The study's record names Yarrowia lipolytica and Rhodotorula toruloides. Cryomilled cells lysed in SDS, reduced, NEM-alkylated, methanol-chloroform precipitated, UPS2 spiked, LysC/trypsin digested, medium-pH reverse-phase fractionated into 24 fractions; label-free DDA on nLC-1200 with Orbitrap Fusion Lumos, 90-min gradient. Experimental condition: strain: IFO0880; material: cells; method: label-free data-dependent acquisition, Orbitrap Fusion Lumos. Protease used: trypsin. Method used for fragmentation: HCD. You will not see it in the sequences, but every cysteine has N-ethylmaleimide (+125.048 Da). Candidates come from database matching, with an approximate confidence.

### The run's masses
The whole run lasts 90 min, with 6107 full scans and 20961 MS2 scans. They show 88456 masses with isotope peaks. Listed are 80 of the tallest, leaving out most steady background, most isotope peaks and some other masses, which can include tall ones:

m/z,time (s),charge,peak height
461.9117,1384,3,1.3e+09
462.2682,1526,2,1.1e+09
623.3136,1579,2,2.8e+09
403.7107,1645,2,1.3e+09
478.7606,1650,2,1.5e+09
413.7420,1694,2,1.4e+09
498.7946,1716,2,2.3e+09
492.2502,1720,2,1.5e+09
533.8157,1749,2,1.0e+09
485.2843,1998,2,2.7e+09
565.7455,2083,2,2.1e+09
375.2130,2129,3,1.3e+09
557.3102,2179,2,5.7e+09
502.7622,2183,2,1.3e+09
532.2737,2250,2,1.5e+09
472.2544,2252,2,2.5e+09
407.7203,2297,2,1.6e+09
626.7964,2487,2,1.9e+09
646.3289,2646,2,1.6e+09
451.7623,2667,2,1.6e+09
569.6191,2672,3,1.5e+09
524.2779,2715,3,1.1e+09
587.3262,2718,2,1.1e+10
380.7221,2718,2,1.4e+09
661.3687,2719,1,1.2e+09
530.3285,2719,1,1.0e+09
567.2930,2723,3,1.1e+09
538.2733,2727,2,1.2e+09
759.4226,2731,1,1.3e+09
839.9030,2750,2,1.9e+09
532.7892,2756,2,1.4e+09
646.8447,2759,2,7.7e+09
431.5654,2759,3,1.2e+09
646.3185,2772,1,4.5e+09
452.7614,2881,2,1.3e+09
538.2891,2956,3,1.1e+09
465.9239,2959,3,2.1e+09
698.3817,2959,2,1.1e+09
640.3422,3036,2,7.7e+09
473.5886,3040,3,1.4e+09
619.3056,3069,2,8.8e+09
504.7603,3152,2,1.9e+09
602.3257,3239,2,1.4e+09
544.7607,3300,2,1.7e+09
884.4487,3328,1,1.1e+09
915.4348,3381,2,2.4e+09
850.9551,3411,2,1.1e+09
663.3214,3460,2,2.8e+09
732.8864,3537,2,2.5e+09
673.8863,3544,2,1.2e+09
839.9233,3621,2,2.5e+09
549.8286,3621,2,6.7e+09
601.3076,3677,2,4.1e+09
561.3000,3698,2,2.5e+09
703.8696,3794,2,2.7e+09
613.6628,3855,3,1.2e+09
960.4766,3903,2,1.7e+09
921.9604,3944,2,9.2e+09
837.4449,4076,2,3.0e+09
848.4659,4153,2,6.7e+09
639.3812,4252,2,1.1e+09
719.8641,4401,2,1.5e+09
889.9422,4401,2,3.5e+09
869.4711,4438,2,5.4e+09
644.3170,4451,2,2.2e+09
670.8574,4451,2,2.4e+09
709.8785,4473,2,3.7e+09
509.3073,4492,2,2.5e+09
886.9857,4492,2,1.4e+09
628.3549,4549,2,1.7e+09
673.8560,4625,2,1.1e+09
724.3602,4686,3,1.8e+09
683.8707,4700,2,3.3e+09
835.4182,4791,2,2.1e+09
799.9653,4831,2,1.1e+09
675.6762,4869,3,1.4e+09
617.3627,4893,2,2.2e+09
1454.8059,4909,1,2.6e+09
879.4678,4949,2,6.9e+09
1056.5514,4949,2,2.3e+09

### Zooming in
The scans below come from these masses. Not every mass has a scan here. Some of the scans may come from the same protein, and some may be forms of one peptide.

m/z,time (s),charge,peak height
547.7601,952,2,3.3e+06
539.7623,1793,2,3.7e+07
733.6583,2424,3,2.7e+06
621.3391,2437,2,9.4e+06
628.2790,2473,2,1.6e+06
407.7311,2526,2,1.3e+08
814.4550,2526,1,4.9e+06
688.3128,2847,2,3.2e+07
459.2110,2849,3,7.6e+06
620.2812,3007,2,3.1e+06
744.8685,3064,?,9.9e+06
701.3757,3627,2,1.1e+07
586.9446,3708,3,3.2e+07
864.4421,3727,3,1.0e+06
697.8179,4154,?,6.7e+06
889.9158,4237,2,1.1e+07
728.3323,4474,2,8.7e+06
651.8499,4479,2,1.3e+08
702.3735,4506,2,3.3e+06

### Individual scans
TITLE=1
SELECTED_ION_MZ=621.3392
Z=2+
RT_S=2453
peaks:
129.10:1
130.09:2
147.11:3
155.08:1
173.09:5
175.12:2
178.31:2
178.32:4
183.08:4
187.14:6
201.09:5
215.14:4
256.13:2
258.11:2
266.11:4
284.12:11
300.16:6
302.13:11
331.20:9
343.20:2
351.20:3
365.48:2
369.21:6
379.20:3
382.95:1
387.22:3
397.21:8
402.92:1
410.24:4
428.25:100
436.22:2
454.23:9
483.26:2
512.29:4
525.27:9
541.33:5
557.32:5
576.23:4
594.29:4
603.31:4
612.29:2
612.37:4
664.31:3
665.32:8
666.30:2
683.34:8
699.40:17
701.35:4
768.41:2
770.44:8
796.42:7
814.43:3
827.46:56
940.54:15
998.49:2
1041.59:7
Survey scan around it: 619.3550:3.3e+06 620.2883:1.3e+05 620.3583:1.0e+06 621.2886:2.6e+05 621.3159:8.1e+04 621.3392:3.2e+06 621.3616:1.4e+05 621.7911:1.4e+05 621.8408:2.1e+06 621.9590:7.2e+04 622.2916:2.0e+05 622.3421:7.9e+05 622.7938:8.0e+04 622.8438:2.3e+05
Peak assignments:
147.11  y1
331.20  y3
428.25  y4
541.33  y5
612.37  y6
699.40  y7
770.44  y8
827.46  y9
940.54  y10
1041.59  y11
201.09  b2
302.13  b3
701.35  b8
814.43  b9
129.10  y1-H2O
130.09  y1-NH3
410.24  y4-H2O
512.29  y11-H2O++
183.08  b2-H2O
284.12  b3-H2O
397.21  b4-H2O
454.23  b5-H2O
525.27  b6-H2O
683.34  b8-H2O
796.42  b9-H2O
173.09  a2
187.14  internal TL-CO
215.14  internal TL
343.20  internal ATLG
369.21  internal SAIP
Rank 1: EATLGASAIPPSK, probability 99%

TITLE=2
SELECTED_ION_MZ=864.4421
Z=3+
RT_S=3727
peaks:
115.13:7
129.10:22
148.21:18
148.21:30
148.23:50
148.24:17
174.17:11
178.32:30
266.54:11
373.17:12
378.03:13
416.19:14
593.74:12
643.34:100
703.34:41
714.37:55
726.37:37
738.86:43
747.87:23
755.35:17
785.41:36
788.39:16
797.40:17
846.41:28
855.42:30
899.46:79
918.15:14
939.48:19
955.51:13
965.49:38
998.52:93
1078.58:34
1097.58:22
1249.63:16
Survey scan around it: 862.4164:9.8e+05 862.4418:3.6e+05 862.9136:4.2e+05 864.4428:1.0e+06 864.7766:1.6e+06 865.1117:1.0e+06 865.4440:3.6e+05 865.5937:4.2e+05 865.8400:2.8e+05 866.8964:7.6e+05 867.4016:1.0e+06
Peak assignments:
643.34  y7
714.37  y8
785.41  y9
899.46  y10
998.52  y11
1097.58  y12
755.35  b7
965.49  b9
1078.58  b10
747.87  b14++
797.40  b15++
939.48  b18++
129.10  y1-H2O
703.34  b13-H2O++
738.86  b14-H2O++
788.39  b15-H2O++
Rank 1: ADDVKPEPLIDETAVVNAAPGAAAEK, probability 90%

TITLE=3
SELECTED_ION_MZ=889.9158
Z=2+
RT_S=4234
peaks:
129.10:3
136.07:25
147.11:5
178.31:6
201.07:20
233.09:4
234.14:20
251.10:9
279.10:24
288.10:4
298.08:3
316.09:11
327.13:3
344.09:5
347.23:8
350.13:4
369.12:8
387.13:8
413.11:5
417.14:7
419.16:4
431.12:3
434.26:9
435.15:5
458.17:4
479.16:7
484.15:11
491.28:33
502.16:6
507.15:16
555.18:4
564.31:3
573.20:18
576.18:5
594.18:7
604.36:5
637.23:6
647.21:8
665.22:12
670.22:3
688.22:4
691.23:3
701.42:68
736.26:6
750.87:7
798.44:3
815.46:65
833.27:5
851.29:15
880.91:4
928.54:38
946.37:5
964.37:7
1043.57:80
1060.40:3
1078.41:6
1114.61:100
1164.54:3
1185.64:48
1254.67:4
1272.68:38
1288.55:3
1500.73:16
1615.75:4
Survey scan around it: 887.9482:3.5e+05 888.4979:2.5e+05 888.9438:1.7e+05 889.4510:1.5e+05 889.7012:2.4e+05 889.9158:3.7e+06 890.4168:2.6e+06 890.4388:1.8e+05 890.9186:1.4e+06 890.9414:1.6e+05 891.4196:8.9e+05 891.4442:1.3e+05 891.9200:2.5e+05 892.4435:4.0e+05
Peak assignments:
147.11  y1
234.14  y2
347.23  y3
434.26  y4
491.28  y5
604.36  y6
701.42  y7
815.46  y8
928.54  y9
1043.57  y10
1114.61  y11
1185.64  y12
1272.68  y13
1500.73  y14
750.87  y14++
1615.75  y15
279.10  b2
507.15  b3
594.18  b4
665.22  b5
736.26  b6
851.29  b7
964.37  b8
1078.41  b9
1288.55  b11
129.10  y1-H2O
798.44  y8-NH3
1254.67  y13-H2O
576.18  b4-H2O
647.21  b5-H2O
833.27  b7-H2O
1060.40  b9-H2O
251.10  a2
479.16  a3
637.23  a5
880.91  prec-H2O++
288.10  internal CS-CO
298.08  internal CS-H2O
316.09  internal CS
344.09  internal DC
369.12  internal CSA-H2O
387.13  internal CSA
413.11  internal DCS-H2O
431.12  internal DCS
458.17  internal CSAA
502.16  internal DCSA
136.07  imm(Y)
Rank 1: YDCSAADINPIGSISK, probability 99%

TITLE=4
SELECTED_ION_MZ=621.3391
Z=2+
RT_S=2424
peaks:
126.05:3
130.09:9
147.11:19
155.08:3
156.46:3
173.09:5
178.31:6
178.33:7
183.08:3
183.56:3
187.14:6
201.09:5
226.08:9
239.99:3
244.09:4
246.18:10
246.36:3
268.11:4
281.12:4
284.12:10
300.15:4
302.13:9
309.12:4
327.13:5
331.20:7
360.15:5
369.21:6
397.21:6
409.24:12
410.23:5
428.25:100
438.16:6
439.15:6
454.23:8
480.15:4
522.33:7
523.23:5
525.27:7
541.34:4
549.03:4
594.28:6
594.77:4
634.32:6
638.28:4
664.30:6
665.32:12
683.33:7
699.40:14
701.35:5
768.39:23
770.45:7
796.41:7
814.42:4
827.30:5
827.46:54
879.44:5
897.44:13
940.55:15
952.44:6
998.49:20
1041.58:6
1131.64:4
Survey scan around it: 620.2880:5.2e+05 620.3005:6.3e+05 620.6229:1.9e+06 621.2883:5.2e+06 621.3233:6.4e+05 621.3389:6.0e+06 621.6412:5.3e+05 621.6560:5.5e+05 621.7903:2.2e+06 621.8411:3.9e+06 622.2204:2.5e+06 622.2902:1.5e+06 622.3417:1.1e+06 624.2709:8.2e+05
Same precursor as scan 1 and at about the same time. Shared peaks include that scan's y3, y4, y5, y7, y8, y9, y10 and y11.
Peak assignments:
147.11  y1
331.20  y3
428.25  y4
541.34  y5
699.40  y7
770.45  y8
827.46  y9
940.55  y10
1041.58  y11
201.09  b2
302.13  b3
701.35  b8
814.42  b9
130.09  y1-NH3
410.23  y4-H2O
183.08  b2-H2O
284.12  b3-H2O
397.21  b4-H2O
454.23  b5-H2O
525.27  b6-H2O
683.33  b8-H2O
796.41  b9-H2O
173.09  a2
369.21  internal SAIP
Rank 1: EATLGASAIPPSK, probability 99%

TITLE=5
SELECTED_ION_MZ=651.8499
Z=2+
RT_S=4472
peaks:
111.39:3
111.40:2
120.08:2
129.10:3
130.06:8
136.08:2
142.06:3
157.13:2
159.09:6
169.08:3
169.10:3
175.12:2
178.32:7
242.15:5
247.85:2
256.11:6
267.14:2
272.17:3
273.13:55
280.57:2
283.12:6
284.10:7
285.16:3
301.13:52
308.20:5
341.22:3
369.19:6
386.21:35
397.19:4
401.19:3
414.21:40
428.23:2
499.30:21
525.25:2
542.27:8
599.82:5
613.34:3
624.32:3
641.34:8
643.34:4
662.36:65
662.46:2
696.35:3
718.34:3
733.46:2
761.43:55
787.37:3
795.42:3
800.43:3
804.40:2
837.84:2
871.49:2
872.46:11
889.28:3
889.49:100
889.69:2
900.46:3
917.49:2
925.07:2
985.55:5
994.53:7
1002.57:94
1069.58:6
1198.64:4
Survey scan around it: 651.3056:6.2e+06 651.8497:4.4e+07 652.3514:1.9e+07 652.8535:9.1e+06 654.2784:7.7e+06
Peak assignments:
175.12  y1
386.21  y3
499.30  y4
662.36  y5
761.43  y6
889.49  y7
1002.57  y8
301.13  b2
414.21  b3
542.27  b4
641.34  b5
804.40  b6
917.49  b7
369.19  y3-NH3
872.46  y7-NH3
985.55  y8-NH3
283.12  b2-H2O
284.10  b2-NH3
397.19  b3-NH3
525.25  b4-NH3
787.37  b6-NH3
900.46  b7-NH3
273.13  a2
643.34  prec-NH3++
242.15  internal LQ
341.22  internal LQV
428.23  internal WLQ
136.08  imm(Y)
159.09  imm(W)
Rank 1: NWLQVYLPNR, probability 99%

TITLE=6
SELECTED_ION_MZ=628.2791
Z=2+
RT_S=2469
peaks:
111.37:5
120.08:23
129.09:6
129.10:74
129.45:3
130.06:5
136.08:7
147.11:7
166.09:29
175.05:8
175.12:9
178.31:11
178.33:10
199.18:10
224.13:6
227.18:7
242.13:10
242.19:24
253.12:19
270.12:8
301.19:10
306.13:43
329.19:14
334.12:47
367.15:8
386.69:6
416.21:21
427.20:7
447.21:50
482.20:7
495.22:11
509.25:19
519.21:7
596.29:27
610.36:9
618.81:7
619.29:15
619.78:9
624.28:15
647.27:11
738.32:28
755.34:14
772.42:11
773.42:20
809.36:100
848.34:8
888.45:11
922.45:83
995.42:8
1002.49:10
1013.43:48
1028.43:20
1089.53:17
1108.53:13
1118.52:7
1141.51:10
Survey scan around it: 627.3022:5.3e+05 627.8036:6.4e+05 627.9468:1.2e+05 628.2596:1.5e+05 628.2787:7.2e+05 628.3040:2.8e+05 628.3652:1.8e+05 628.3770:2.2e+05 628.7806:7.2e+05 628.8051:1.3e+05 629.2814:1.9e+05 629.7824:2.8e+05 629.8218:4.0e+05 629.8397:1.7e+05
Peak assignments:
175.12  y1
509.25  y4
624.28  y5
738.32  y6
809.36  y7
922.45  y8
1108.53  y9
334.12  b2
447.21  b3
270.12  b2-CH4SO
306.13  a2
596.29  prec-CH4SO++
619.29  prec-H2O++
619.78  prec-NH3++
136.08  imm(Y)
Rank 1: M(+15.99)WLANDGNYR, probability 99%

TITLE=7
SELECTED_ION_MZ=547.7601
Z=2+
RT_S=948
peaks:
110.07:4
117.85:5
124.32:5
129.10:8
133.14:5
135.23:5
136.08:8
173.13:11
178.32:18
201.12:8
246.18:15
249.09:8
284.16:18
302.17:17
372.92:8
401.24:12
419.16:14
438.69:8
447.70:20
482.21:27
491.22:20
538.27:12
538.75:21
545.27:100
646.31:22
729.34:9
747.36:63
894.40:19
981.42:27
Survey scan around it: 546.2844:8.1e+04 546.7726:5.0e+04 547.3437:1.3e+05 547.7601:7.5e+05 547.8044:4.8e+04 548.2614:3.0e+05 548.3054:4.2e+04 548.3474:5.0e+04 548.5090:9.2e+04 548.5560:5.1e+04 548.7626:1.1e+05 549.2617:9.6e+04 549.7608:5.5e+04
Peak assignments:
545.27  y5
646.31  y6
747.36  y7
894.40  y8
447.70  y8++
981.42  y9
491.22  y9++
201.12  b2
729.34  y7-H2O
438.69  y8-H2O++
482.21  y9-H2O++
284.16  b3-CH4SO
173.13  a2
538.75  prec-H2O++
249.09  internal M(+15.99)T
Rank 1: ISM(+15.99)TTPSGER, probability 99%

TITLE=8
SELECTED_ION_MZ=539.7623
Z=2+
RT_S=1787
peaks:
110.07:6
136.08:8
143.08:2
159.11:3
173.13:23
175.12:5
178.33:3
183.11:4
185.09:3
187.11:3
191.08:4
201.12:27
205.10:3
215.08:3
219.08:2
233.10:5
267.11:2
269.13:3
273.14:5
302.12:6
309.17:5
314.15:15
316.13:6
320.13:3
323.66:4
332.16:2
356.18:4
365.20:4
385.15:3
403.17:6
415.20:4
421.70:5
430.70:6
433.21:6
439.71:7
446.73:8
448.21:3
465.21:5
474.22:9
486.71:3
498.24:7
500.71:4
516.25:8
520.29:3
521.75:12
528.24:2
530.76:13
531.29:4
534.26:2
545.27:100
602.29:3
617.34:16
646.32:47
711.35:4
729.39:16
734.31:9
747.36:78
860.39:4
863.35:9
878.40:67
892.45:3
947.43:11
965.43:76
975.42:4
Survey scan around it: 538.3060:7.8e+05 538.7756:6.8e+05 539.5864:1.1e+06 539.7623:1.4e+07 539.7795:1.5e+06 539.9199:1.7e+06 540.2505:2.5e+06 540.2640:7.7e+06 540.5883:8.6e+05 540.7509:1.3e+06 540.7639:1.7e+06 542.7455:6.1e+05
Relative to scan 7, the neutral mass is about 16.00 Da lighter. Shared peaks include that scan's b2, y5, y6 and y7. Moved by the same mass, divided by the ion's charge: that scan's y8 to 878.40, y8++ to 439.71, y9 to 965.43.
Peak assignments:
175.12  y1
448.21  y4
545.27  y5
273.14  y5++
646.32  y6
323.66  y6++
747.36  y7
878.40  y8
439.71  y8++
965.43  y9
201.12  b2
332.16  b3
433.21  b4
534.26  b5
528.24  y5-NH3
860.39  y8-H2O
430.70  y8-H2O++
947.43  y9-H2O
474.22  y9-H2O++
183.11  b2-H2O
314.15  b3-H2O
415.20  b4-H2O
516.25  b5-H2O
173.13  a2
530.76  prec-H2O++
185.09  internal PS
191.08  internal SM-CO
205.10  internal MT-CO
215.08  internal MT-H2O
219.08  internal SM
233.10  internal MT
302.12  internal SMT-H2O
320.13  internal SMT
Rank 1: ISMTTPSGER, probability 99%

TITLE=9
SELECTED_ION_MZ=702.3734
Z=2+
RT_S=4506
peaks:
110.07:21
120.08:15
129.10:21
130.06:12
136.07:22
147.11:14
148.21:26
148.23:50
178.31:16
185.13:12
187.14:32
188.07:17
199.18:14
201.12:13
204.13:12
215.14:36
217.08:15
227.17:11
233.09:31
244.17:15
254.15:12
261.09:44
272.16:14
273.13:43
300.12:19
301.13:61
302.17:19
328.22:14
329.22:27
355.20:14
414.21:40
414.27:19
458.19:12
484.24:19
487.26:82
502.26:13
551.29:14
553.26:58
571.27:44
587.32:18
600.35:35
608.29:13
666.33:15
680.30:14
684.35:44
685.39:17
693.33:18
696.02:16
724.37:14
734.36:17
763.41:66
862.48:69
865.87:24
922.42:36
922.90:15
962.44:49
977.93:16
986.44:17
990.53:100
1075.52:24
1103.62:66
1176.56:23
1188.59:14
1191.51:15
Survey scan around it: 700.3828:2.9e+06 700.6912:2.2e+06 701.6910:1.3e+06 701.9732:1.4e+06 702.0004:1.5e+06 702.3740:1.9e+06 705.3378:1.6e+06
Compared with scan 5, this peptide measures about 101.05 Da heavier. The peaks in common include scan 5's b2 and b3. Shifted by that mass: that scan's y3 to 487.26 (y4 here), y4 to 600.35 (y5 here), y5 to 763.41 (y6 here), y6 to 862.48 (y7 here), y7 to 990.53 (y8 here).
Peak assignments:
487.26  y4
600.35  y5
763.41  y6
862.48  y7
990.53  y8
1103.62  y9
301.13  b2
414.21  b3
273.13  a2
136.07  imm(Y)
Rank 1: NWLQVYLPNRT, probability 99%

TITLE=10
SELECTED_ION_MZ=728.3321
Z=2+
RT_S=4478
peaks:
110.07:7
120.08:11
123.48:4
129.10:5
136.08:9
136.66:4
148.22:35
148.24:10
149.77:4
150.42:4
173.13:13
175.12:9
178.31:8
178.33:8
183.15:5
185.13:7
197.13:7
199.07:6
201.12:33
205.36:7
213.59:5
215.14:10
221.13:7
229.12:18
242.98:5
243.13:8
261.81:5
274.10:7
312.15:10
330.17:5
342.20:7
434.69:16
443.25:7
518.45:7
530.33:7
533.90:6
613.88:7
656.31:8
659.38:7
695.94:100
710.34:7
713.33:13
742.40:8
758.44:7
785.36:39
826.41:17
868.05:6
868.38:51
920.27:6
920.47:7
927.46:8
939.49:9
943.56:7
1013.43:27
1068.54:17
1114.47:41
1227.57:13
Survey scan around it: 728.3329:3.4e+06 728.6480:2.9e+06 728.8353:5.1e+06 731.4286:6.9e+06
Peak assignments:
175.12  y1
785.36  y6
1013.43  y7
1114.47  y8
1227.57  y9
229.12  b2
342.20  b3
443.25  b4
201.12  a2
Rank 1: DIITCPVCEGR, probability 99%

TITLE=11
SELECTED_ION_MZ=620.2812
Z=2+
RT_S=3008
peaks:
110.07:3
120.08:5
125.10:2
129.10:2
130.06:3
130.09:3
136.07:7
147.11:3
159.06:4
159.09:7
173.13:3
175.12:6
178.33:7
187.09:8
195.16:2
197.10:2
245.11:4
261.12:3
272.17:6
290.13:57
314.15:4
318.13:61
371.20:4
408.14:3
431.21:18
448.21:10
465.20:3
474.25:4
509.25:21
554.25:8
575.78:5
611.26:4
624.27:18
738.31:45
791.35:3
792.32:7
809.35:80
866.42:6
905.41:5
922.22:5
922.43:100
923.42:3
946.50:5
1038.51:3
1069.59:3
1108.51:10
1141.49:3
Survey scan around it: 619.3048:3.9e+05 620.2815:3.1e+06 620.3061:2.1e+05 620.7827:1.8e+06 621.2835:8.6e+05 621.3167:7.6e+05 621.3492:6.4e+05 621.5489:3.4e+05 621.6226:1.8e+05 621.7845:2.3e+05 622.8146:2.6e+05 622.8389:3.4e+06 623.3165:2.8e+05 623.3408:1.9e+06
Against scan 6, this peptide measures about 16.00 Da lighter. Shared peaks include scan 6's y1, y4, y5, y6, y7, y8 and y9. Shifted by that mass: scan 6's b2 to 318.13, b3 to 431.21.
Peak assignments:
175.12  y1
509.25  y4
624.27  y5
738.31  y6
809.35  y7
922.43  y8
1108.51  y9
318.13  b2
431.21  b3
792.32  y7-NH3
905.41  y8-NH3
290.13  a2
371.20  internal WLA
136.07  imm(Y)
159.09  imm(W)
Rank 1: MWLANDGNYR, probability 99%

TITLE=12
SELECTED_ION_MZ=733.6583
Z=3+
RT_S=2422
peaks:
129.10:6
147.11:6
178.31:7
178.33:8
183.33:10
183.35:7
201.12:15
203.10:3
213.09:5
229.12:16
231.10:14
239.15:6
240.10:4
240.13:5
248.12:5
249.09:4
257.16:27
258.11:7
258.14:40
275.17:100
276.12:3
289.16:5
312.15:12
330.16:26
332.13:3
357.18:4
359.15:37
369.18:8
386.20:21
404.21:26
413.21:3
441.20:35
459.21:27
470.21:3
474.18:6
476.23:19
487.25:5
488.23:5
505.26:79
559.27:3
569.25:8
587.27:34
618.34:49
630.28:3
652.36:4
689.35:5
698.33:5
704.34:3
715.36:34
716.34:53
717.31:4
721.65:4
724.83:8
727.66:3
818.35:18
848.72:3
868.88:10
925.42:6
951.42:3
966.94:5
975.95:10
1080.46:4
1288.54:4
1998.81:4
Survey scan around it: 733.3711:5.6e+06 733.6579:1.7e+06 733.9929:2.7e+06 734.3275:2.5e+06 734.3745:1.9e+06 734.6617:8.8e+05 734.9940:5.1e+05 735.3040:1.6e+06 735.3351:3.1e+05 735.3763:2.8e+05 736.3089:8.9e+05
Peak assignments:
289.16  y2
630.28  y5
717.31  y6
951.42  y8
1080.46  y9
1288.54  y11
818.35  y14++
868.88  y15++
925.42  y16++
975.95  y17++
249.09  b2
258.11  y4-H2O++
966.94  y17-H2O++
332.13  b3-H2O
727.66  prec-H2O+++
Rank 1: M(+15.99)TTLTPSYHAEAYSPEDNR, probability 90%

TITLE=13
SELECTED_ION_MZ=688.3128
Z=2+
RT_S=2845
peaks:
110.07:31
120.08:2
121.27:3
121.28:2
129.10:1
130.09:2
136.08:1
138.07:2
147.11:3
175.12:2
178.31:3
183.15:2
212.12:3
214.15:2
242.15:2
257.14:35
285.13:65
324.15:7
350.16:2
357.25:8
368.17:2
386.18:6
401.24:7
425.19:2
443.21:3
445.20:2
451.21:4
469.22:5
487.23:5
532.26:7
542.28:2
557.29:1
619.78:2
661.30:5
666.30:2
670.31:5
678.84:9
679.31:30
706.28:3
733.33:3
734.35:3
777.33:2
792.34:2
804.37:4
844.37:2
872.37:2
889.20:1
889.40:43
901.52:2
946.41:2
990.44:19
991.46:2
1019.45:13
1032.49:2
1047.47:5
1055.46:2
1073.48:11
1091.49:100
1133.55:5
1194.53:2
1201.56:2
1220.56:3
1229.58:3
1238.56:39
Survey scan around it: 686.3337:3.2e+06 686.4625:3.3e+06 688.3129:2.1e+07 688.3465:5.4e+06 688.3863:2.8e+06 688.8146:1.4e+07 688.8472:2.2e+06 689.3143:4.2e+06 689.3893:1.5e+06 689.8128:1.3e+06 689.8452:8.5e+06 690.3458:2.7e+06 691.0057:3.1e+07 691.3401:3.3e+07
Peak assignments:
175.12  y1
532.26  y4
661.30  y5
792.34  y6
889.40  y7
445.20  y7++
990.44  y8
1091.49  y9
1238.56  y10
619.78  y10++
285.13  b2
386.18  b3
487.23  b4
844.37  b7
872.37  y7-NH3
1073.48  y9-H2O
1220.56  y10-H2O
368.17  b3-H2O
469.22  b4-H2O
257.14  a2
679.31  prec-H2O++
110.07  imm(H)
120.08  imm(F)
Rank 1: HFTTPMEWNGR, probability 99%

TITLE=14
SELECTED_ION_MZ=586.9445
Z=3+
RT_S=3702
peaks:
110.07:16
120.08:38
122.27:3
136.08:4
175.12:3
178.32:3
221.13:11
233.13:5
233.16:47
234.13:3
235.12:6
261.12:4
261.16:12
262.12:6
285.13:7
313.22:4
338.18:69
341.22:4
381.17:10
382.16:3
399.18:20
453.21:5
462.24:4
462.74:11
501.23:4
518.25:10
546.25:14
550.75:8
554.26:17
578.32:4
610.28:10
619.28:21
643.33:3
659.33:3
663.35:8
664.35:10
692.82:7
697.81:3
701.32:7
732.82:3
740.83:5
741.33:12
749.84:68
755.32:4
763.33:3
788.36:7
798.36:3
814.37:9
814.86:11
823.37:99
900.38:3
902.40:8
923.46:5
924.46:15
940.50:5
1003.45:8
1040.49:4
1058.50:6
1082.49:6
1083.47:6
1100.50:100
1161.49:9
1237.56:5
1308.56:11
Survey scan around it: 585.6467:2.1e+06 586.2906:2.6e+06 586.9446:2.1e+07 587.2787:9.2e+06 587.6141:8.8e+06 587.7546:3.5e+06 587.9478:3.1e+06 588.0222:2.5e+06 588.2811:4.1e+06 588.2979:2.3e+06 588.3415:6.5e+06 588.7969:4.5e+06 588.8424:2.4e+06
Peak assignments:
175.12  y1
338.18  y2
453.21  y3
554.26  y4
701.32  y5
788.36  y6
902.40  y7
1003.45  y8
1100.50  y9
550.75  y9++
1237.56  y10
619.28  y10++
692.82  y11++
749.84  y12++
823.37  y13++
261.16  b2
659.33  b5
1058.50  b9
1082.49  y9-H2O
1083.47  y9-NH3
610.28  y10-H2O++
740.83  y12-H2O++
741.33  y12-NH3++
814.37  y13-H2O++
814.86  y13-NH3++
1040.49  b9-H2O
233.16  a2
234.13  internal FN-CO
235.12  internal HP
262.12  internal FN
285.13  internal FH
399.18  internal NFH
546.25  internal FNFH
110.07  imm(H)
120.08  imm(F)
136.08  imm(Y)
Rank 1: IFNFHPTNSFTDYR, probability 99%

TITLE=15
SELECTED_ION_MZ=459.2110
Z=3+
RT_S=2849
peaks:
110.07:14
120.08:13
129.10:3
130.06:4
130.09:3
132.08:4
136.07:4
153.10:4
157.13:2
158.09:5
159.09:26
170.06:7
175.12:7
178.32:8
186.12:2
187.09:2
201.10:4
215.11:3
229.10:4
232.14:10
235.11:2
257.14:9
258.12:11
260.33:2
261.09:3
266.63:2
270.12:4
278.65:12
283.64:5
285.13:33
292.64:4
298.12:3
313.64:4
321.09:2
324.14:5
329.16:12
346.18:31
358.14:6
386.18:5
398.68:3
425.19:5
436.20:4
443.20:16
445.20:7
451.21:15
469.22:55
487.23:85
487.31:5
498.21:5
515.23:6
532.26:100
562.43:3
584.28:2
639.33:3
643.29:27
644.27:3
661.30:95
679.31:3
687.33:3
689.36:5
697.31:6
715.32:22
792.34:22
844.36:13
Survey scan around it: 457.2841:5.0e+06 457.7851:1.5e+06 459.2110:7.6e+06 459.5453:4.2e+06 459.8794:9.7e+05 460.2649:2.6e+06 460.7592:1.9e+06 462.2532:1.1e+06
The same neutral mass as scan 13, at another charge and at about the same time. The peaks in common include scan 13's b3, b4, b7, y1, y4, y5, y6 and y7++.
Peak assignments:
175.12  y1
232.14  y2
346.18  y3
532.26  y4
266.63  y4++
661.30  y5
792.34  y6
445.20  y7++
285.13  b2
386.18  b3
487.23  b4
584.28  b5
715.32  b6
844.36  b7
158.09  y1-NH3
215.11  y2-NH3
329.16  y3-NH3
515.23  y4-NH3
258.12  y4-NH3++
643.29  y5-H2O
644.27  y5-NH3
436.20  y7-H2O++
469.22  b4-H2O
235.11  b4-H2O++
283.64  b5-H2O++
697.31  b6-H2O
257.14  a2
687.33  a6
201.10  internal PM-CO
229.10  internal PM
261.09  internal ME
358.14  internal PME
110.07  imm(H)
120.08  imm(F)
159.09  imm(W)
Rank 1: HFTTPMEWNGR, probability 99%

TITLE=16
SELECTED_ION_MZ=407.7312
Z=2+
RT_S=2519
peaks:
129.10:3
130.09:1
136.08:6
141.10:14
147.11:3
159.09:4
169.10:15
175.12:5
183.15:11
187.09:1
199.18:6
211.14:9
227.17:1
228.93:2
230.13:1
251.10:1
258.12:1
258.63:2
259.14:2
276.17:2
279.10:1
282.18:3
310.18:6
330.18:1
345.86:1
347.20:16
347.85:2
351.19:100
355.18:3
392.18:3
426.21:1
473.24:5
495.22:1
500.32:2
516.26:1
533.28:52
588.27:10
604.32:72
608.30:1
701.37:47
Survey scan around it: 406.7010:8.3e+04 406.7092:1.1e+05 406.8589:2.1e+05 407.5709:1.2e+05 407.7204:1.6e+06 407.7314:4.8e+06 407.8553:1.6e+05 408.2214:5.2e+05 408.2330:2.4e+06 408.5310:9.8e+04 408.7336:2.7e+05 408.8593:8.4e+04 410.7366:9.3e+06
Peak assignments:
175.12  y1
276.17  y2
347.20  y3
533.28  y4
604.32  y5
701.37  y6
351.19  y6++
211.14  b2
282.18  b3
259.14  y2-NH3
330.18  y3-NH3
516.26  y4-NH3
258.63  y4-NH3++
183.15  a2
141.10  internal PA-CO
169.10  internal PA
230.13  internal AW-CO
258.12  internal AW
355.18  internal PAW
426.21  internal PAWA
159.09  imm(W)
Rank 1: LPAWATR, probability 99%

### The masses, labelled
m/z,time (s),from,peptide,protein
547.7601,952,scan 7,ISM(+15.99)TTPSGER,"1,4-alpha-glucan-branching enzyme (A0A0K3CA92)"
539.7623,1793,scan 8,ISMTTPSGER,"1,4-alpha-glucan-branching enzyme (A0A0K3CA92)"
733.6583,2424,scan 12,M(+15.99)TTLTPSYHAEAYSPEDNR,Glutamine-dependent NAD(+) synthetase (A0A2T0AJL8)
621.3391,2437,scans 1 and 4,EATLGASAIPPSK,WD40-repeat-containing domain protein (A0A2T0ACB2)
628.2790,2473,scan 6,M(+15.99)WLANDGNYR,Glutamine-dependent NAD(+) synthetase (A0A2T0AJL8)
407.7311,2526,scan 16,LPAWATR,"1,4-alpha-glucan-branching enzyme (A0A0K3CA92)"
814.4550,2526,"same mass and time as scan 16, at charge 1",LPAWATR,"1,4-alpha-glucan-branching enzyme (A0A0K3CA92)"
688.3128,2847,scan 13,HFTTPMEWNGR,"1,4-alpha-glucan-branching enzyme (A0A0K3CA92)"
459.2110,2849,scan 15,HFTTPMEWNGR,"1,4-alpha-glucan-branching enzyme (A0A0K3CA92)"
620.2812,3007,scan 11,MWLANDGNYR,Glutamine-dependent NAD(+) synthetase (A0A2T0AJL8)
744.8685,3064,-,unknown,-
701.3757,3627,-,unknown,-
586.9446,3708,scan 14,IFNFHPTNSFTDYR,"1,4-alpha-glucan-branching enzyme (A0A0K3CA92)"
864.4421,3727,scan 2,ADDVKPEPLIDETAVVNAAPGAAAEK,WD40-repeat-containing domain protein (A0A2T0ACB2)
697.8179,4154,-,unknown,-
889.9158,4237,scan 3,YDCSAADINPIGSISK,Glutamine-dependent NAD(+) synthetase (A0A2T0AJL8)
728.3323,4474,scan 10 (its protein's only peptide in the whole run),DIITCPVCEGR,RHTO0S07e07074g1_1 (A0A061B813) (rests on one peptide)
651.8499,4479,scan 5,NWLQVYLPNR,"1,4-alpha-glucan-branching enzyme (A0A0K3CA92)"
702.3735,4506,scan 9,NWLQVYLPNRT,"1,4-alpha-glucan-branching enzyme (A0A0K3CA92)"

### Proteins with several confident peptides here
- Scans 1, 2 and 4: 2 peptides of WD40-repeat-containing domain protein (AAT19DRAFT_13671, A0A2T0ACB2). These scans cover residues 155-167 and 453-478 of its 1088 residues.
- Scans 3, 6, 11 and 12: 3 peptides of Glutamine-dependent NAD(+) synthetase (AAT19DRAFT_9283, A0A2T0AJL8). These scans cover residues 122-131, 542-557 and 662-680 of its 724 residues.
- Scans 5, 7, 8, 9, 13, 14, 15 and 16: 6 peptides of 1,4-alpha-glucan-branching enzyme (FGENESH: predicted gene_2.602, A0A0K3CA92). These scans cover residues 135-144, 148-154, 620-633, 665-675 and 677-687 of its 693 residues.